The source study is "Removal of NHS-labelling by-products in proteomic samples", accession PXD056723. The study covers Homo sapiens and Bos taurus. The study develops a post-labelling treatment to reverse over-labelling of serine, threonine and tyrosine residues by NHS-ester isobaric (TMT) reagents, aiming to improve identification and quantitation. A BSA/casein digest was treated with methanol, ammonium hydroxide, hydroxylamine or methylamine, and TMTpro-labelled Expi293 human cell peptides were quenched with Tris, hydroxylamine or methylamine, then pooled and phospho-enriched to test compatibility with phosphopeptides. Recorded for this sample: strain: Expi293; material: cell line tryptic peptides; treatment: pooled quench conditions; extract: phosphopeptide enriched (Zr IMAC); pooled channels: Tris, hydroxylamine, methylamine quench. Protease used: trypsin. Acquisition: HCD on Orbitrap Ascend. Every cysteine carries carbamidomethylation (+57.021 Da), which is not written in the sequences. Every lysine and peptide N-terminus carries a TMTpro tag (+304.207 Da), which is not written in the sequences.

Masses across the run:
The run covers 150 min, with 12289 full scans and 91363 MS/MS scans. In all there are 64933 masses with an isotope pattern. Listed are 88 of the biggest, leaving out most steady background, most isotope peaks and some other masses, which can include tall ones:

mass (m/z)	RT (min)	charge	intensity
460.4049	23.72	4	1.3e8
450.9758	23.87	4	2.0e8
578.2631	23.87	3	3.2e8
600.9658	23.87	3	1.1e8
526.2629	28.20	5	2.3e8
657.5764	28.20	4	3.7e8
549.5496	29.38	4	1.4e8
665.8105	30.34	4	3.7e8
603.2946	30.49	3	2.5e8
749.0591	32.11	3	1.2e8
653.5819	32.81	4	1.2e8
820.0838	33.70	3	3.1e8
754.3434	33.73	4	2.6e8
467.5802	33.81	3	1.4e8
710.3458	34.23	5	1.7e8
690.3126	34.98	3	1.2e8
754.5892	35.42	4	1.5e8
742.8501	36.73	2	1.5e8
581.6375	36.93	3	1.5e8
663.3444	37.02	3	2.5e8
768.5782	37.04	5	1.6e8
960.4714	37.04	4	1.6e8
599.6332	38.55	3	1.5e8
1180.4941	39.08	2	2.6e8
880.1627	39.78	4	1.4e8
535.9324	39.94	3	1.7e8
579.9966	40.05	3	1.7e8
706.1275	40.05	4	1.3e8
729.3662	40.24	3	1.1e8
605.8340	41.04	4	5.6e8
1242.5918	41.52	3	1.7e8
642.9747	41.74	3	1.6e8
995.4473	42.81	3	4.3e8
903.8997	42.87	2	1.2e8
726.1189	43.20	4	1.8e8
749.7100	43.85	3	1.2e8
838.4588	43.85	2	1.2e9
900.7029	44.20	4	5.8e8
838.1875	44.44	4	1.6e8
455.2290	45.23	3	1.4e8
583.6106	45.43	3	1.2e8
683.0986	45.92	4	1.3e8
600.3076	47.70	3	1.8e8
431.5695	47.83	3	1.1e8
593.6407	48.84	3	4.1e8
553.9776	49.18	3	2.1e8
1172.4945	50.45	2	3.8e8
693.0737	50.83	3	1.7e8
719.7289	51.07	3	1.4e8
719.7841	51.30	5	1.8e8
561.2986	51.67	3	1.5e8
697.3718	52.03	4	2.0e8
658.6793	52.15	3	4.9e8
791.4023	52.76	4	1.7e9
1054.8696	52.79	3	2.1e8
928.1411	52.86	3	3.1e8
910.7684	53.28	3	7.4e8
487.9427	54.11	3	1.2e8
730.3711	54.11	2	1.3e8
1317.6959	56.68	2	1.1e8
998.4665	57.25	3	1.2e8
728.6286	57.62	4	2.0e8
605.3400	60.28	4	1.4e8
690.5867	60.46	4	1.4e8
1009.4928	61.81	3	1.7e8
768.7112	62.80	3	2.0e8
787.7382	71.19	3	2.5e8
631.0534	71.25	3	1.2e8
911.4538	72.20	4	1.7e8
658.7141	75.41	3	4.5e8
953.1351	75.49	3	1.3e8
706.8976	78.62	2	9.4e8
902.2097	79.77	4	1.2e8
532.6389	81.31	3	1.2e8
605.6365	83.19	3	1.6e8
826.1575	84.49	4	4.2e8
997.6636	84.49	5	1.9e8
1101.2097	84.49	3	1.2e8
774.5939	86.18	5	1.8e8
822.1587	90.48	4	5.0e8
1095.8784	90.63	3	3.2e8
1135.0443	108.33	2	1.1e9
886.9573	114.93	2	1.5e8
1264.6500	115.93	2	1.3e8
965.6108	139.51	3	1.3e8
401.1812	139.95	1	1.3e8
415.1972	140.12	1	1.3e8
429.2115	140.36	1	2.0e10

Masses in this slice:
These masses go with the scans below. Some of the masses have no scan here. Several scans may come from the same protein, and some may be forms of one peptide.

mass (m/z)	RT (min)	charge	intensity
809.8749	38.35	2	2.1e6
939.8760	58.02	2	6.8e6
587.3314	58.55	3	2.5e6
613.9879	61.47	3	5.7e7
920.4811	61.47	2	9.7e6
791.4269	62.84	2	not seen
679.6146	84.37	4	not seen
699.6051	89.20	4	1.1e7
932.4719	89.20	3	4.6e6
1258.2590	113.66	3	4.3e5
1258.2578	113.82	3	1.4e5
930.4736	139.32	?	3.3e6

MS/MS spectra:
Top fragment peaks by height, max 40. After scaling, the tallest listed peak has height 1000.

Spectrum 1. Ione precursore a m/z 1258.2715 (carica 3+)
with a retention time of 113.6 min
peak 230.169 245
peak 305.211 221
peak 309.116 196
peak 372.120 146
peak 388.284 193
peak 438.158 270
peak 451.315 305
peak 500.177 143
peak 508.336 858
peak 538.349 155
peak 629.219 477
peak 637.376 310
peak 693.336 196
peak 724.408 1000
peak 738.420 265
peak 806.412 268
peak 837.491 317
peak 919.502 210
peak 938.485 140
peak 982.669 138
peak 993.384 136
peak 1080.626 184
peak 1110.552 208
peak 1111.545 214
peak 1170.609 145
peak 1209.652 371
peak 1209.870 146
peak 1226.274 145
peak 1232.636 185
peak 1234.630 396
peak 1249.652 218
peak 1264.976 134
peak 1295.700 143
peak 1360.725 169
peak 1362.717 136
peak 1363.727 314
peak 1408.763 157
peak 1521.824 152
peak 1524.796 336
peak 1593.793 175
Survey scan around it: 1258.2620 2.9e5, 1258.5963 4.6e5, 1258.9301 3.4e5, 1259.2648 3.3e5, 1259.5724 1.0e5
Top hit: GSDELLSGSVLSS[Phospho]PNSNMSSMVVTANGNDSK
ID confidence: 50%
Competing matches: GSDELLSGSVLSSPNSNMS[Phospho]SMVVTANGNDSK 10%; GSDELLSGSVLSSPNSNMSS[Phospho]MVVTANGNDSK 10%; GSDELLSGSVLSSPNS[Phospho]NMSSMVVTANGNDSK 10%
These differ only in where the modification sits.
Source protein: Polypyrimidine tract-binding protein 2 (PTBP2, Q9UKA9), if the peptide is right
Matched peaks for the first candidate: 305.211 is intact tag, 451.315 is y1+, 538.349 is y2+, 693.336 is b4+, 806.412 is b5+, 919.502 is b6+, 938.485 is y6+, 1110.552 is y8+, 1209.652 is y9+, 1249.652 is b10+, 1362.717 is b11+

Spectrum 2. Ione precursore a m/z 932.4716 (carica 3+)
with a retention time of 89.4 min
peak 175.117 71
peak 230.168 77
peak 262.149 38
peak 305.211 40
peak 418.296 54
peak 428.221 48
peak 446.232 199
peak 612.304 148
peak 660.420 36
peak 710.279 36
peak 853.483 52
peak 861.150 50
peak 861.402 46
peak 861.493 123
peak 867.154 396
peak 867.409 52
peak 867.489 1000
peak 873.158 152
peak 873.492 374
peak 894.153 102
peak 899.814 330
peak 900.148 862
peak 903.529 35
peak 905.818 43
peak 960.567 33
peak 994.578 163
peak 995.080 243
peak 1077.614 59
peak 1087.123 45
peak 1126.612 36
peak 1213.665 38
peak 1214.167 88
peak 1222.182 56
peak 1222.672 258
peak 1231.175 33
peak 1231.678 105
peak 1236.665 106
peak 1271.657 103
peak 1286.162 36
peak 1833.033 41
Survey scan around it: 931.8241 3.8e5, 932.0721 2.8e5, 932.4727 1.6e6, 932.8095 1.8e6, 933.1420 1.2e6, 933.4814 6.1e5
Top hit: LLEGEEERLKLS[Phospho]PS[Phospho]PSSR
ID confidence: 90%
Source protein: Lamin-B1 (LMNB1, P20700) (or a close relative)
Matched peaks: 175.117 is y1+, 262.149 is y2+, 305.211 is intact tag, 418.296 is b1+, 428.221 is y4-H2O+, 446.232 is y4+, 612.304 is y6-H3PO4+, 660.420 is b3+, 710.279 is y6+, 899.814 is parent-H3PO4+++, 900.148 is parent-H3PO4+++ 13C, 903.529 is b10++, 994.578 is b12-H3PO4++, 995.080 is b12-H3PO4++ 13C, 1126.612 is b14-H3PO4++

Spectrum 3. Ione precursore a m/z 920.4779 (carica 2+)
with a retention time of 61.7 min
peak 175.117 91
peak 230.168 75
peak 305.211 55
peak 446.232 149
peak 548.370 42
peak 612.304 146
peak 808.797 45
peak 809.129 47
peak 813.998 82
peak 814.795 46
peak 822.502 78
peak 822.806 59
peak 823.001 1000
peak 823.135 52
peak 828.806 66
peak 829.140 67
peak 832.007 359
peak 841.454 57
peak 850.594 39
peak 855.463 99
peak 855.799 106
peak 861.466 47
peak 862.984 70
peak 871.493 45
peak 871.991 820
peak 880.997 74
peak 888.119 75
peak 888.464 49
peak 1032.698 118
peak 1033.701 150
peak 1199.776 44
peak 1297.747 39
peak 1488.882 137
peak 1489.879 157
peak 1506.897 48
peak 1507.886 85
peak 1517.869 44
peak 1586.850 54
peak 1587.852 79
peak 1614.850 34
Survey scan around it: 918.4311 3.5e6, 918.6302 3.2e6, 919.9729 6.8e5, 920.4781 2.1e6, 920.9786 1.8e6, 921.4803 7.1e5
Top hit: LKLS[Phospho]PS[Phospho]PSSR
ID confidence: 90%
Source protein: Lamin-B1 (LMNB1, P20700) (or a close relative)
Matched peaks: 175.117 is y1+, 446.232 is y4+, 612.304 is y6-H3PO4+, 850.594 is b2+, 871.493 is parent-H3PO4++, 1032.698 is b4-H3PO4+, 1033.701 is b4-H3PO4+ 13C

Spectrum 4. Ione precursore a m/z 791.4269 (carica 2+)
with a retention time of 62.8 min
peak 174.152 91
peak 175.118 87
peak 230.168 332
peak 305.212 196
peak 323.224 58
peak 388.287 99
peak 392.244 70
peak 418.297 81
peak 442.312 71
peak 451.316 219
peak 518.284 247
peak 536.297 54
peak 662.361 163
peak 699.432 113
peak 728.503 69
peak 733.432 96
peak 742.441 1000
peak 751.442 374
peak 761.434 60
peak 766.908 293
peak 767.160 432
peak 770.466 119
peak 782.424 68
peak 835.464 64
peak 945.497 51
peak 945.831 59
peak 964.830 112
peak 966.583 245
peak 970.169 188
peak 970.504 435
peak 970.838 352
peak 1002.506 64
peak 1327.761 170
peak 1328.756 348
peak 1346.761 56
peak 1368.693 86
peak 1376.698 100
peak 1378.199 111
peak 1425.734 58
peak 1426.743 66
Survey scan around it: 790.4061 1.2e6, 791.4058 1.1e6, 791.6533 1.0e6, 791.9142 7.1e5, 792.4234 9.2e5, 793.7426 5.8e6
Top hit: SGS[Phospho]PVATFK
ID confidence: 98%
Source protein: Glutamate-rich WD repeat-containing protein 1 (GRWD1, Q9BQ67)
Matched peaks: 305.212 is intact tag, 392.244 is b1+, 451.316 is y1+, 518.284 is b3-H3PO4+, 699.432 is y3+, 742.441 is parent-H3PO4++, 770.466 is y4+, 782.424 is parent-H2O++, 966.583 is y6+

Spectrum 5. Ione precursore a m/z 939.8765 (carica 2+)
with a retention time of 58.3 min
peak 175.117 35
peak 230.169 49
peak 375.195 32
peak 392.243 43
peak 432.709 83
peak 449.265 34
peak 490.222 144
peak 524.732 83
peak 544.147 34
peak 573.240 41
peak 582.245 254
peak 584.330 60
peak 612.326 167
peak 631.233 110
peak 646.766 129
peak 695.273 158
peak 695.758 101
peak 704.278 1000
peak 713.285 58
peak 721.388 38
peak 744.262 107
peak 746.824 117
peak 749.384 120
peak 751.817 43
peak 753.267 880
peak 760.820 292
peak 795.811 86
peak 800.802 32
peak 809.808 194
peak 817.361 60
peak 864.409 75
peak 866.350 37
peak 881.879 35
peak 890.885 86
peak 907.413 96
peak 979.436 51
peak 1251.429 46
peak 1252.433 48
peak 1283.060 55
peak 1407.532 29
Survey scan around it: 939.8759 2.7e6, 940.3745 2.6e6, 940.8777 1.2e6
Top hit: SGYHDDS[Phospho]DEDLLE
ID confidence: 99%
Source protein: Sortilin (SORT1, Q99523)
Matched peaks: 392.243 is b1+, 449.265 is b2+, 490.222 is b6++, 524.732 is b7-H3PO4++, 582.245 is b8-H3PO4++, 584.330 is a3+, 612.326 is b3+, 631.233 is b8++, 646.766 is b9-H3PO4++, 695.273 is y12-H3PO4++, 695.758 is b9++, 704.278 is b10-H3PO4++, 721.388 is a4+, 744.262 is y12++, 749.384 is b4+, 753.267 is b10++, 760.820 is b11-H3PO4++, 800.802 is b11-H2O++, 809.808 is b11++, 817.361 is b12-H3PO4++, 864.409 is b5+, 866.350 is b12++, 890.885 is parent-H3PO4++, 979.436 is b6+

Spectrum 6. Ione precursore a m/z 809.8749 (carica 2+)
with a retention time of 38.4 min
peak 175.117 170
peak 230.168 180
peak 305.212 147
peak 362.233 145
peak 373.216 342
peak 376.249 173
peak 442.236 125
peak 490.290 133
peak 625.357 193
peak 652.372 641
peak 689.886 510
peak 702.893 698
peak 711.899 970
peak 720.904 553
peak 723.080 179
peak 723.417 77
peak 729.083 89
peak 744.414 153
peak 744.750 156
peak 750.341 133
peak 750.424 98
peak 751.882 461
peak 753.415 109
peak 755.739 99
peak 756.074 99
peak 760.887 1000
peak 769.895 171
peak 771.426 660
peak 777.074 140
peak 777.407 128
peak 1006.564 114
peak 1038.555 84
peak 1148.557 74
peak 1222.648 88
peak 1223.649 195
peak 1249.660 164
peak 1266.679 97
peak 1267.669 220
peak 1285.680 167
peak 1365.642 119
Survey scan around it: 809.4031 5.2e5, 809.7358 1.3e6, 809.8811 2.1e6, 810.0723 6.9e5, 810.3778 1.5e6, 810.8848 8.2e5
Top hit: AGGPT[Phospho]TPLS[Phospho]PTR
ID confidence: 60%
Competing matches: AGGPTT[Phospho]PLS[Phospho]PTR 40%
These differ only in where the modification sits.
Source protein: Lamin-B1 (LMNB1, P20700)
Matched peaks for the first candidate: 175.117 is y1+, 305.212 is intact tag, 373.216 is y3+, 376.249 is b1+, 442.236 is y4-H3PO4+, 490.290 is b3+, 652.372 is y6-H3PO4+, 750.341 is y6+, 753.415 is y7-H3PO4+, 760.887 is parent-H3PO4++, 771.426 is b6-H3PO4+, 1148.557 is b9-H3PO4+

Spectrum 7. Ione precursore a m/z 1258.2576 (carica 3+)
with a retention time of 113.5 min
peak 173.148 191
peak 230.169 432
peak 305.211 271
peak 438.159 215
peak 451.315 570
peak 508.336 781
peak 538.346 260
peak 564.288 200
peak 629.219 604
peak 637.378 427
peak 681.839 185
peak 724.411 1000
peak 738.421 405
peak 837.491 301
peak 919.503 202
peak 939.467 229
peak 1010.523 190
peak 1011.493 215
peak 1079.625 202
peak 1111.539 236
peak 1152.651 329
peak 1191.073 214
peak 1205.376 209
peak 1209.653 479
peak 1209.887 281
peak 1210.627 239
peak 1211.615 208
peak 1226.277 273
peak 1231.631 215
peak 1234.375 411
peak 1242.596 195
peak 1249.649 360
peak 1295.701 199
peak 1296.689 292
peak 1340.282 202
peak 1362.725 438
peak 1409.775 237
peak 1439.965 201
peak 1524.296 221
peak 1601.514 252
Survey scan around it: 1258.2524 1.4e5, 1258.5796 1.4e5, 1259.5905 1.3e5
Top hit: GSDELLSGSVLSSPNSNMSSMVVT[Phospho]ANGNDSK
ID confidence: 20%
Competing matches: GSDELLSGSVLSS[Phospho]PNSNMSSMVVTANGNDSK 15%; GSDELLSGSVLSSPNSNMSSMVVTANGNDS[Phospho]K 5%
These differ only in where the modification sits.
Source protein: Polypyrimidine tract-binding protein 2 (PTBP2, Q9UKA9), if the peptide is right
Matched peaks for the first candidate: 305.211 is intact tag, 451.315 is y1+, 538.346 is y2+, 564.288 is b3+, 919.503 is b6+, 1231.631 is b10-H2O+, 1249.649 is b10+, 1362.725 is b11+

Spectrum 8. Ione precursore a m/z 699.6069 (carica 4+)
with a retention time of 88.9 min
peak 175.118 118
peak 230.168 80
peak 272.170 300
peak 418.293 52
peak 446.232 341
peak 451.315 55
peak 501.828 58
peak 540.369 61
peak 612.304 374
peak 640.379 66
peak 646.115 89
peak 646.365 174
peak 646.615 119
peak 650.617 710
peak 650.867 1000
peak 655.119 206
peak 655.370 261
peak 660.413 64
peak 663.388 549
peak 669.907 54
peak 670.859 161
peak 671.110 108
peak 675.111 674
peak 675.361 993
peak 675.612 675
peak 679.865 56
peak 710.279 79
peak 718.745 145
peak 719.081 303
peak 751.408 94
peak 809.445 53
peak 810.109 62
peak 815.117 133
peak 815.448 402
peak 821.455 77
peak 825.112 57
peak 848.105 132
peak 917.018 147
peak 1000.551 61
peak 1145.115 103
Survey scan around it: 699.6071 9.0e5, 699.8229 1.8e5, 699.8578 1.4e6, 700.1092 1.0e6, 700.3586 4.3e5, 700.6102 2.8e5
Same neutral mass as scan 2, at another charge. The peaks in common include that scan's b1+, b3+, y1+, y4+ and y6+.
Top hit: LLEGEEERLKLS[Phospho]PS[Phospho]PSSR
ID confidence: 90%
Source protein: Lamin-B1 (LMNB1, P20700) (or a close relative)
Matched peaks: 175.118 is y1+, 418.293 is b1+, 446.232 is y4+, 612.304 is y6-H3PO4+, 640.379 is b11+++, 660.413 is b3+, 675.111 is parent-H3PO4++++, 675.361 is parent-H3PO4++++ 13C, 675.612 is parent-H3PO4++++ 13C2, 710.279 is y6+

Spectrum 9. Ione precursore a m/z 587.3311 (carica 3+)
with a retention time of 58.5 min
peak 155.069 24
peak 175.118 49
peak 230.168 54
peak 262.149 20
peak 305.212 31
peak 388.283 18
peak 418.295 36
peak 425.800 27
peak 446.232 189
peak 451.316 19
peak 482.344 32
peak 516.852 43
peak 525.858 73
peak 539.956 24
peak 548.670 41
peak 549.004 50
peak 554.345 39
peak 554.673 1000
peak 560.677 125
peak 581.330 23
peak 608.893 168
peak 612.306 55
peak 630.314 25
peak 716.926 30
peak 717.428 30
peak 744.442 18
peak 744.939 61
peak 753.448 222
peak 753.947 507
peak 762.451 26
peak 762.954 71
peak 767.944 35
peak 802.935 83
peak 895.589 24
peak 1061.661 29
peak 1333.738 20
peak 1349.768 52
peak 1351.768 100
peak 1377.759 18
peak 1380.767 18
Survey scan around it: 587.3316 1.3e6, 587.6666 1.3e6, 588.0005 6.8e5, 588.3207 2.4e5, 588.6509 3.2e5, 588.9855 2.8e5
Against scan 2, the neutral mass is about 1035.42 Da lighter. Recurring here: scan 2's b1+, y1+, y2+ and y4+.
Top hit: LKLS[Phospho]PSPSSR
ID confidence: 80%
Competing matches: LKLSPS[Phospho]PSSR 20%
These differ only in where the modification sits.
Source protein: Lamin-B1 (LMNB1, P20700) (or a close relative)
Matched peaks for the first candidate: 175.118 is y1+, 262.149 is y2+, 305.212 is intact tag, 418.295 is b1+, 425.800 is b2++, 446.232 is y4+, 482.344 is b3++, 516.852 is b4-H3PO4++, 554.673 is parent-H3PO4+++, 581.330 is parent-H2O+++, 608.893 is b6-H3PO4++, 612.306 is y6-H2O+, 630.314 is y6+

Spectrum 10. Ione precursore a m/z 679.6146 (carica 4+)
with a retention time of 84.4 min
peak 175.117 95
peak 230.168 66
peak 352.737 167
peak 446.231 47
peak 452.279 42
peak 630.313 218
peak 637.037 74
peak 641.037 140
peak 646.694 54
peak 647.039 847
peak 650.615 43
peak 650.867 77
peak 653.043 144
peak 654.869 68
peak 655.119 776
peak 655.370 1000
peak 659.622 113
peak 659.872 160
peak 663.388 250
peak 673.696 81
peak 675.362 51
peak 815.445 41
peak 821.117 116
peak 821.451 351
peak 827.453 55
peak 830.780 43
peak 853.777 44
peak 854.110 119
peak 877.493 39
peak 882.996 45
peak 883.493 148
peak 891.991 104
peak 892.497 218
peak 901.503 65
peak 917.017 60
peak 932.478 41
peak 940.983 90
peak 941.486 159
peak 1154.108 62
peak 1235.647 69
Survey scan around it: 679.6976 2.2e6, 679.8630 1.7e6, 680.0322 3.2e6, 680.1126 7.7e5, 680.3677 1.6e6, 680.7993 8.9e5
Relative to scan 2, the neutral mass is about 79.96 Da lighter. Shared peaks include that scan's y1+ and y4+. Shifted by that mass: scan 2's y6+ to 630.313.
Top hit: LLEGEEERLKLS[Phospho]PSPSSR
ID confidence: 60%
Source protein: Lamin-B1 (LMNB1, P20700) (or a close relative), if the peptide is right
Matched peaks: 175.117 is y1+, 446.231 is y4+, 630.313 is y6+, 655.119 is parent-H3PO4++++, 655.370 is parent-H3PO4++++ 13C, 675.362 is parent-NH3++++

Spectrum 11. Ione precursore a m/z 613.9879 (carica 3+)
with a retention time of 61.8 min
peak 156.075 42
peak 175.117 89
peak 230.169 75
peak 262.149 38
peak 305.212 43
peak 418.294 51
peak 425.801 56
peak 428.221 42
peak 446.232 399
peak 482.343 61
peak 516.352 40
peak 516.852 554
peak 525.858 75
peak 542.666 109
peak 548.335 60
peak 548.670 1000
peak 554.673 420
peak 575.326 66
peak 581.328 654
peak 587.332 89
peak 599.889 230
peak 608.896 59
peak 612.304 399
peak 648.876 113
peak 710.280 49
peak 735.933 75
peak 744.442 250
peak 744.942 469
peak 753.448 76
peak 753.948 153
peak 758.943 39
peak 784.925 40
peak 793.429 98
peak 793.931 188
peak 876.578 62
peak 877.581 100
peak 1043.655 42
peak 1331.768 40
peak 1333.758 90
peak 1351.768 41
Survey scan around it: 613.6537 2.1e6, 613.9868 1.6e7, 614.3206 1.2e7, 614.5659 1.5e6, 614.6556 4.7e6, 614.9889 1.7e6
Against scan 2, this peptide measures about 955.45 Da lighter. Shared peaks include scan 2's b1+, y1+, y2+, y4+ and y6+. Shifted by that mass, divided by the ion's charge: that scan's b10++ to 425.801 (b2++ here).
Top hit: LKLS[Phospho]PS[Phospho]PSSR
ID confidence: 99%
Source protein: Lamin-B1 (LMNB1, P20700) (or a close relative)
Matched peaks: 175.117 is y1+, 262.149 is y2+, 305.212 is intact tag, 418.294 is b1+, 425.801 is b2++, 428.221 is y4-H2O+, 446.232 is y4+, 482.343 is b3++, 516.852 is b4-H3PO4++, 581.328 is parent-H3PO4+++, 612.304 is y6-H3PO4+, 648.876 is b6-H3PO4++, 710.280 is y6+

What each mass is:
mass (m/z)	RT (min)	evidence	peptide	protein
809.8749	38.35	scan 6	AGGPT[Phospho]TPLS[Phospho]PTR (site uncertain)	LMNB1
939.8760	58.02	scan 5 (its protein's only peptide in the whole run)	SGYHDDS[Phospho]DEDLLE	SORT1 (rests on one peptide)
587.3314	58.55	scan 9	LKLS[Phospho]PSPSSR (site uncertain)	LMNB1 (or a close relative)
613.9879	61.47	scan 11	LKLS[Phospho]PS[Phospho]PSSR	LMNB1 (or a close relative)
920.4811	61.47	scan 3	LKLS[Phospho]PS[Phospho]PSSR	LMNB1 (or a close relative)
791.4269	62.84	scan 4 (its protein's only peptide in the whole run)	SGS[Phospho]PVATFK	GRWD1 (rests on one peptide)
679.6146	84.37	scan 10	LLEGEEERLKLS[Phospho]PSPSSR (uncertain)	LMNB1 (or a close relative), if the peptide is right
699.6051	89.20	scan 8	LLEGEEERLKLS[Phospho]PS[Phospho]PSSR	LMNB1 (or a close relative)
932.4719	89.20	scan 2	LLEGEEERLKLS[Phospho]PS[Phospho]PSSR	LMNB1 (or a close relative)
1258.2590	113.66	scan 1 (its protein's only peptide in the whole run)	GSDELLSGSVLSS[Phospho]PNSNMSSMVVTANGNDSK (only a guess)	PTBP2, if the peptide is right (rests on one peptide)
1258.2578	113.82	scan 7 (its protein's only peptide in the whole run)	GSDELLSGSVLSSPNSNMSSMVVT[Phospho]ANGNDSK (only a guess)	PTBP2, if the peptide is right (rests on one peptide)
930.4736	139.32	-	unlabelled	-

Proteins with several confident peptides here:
- Scans 2, 3, 6, 8, 9 and 11: 3 peptides of Lamin-B1 (LMNB1, P20700). These scans cover residues 15-26 and 380-397 of its 586 residues. 2 of the peptides could also come from a close relative. Scan 10 may belong here too.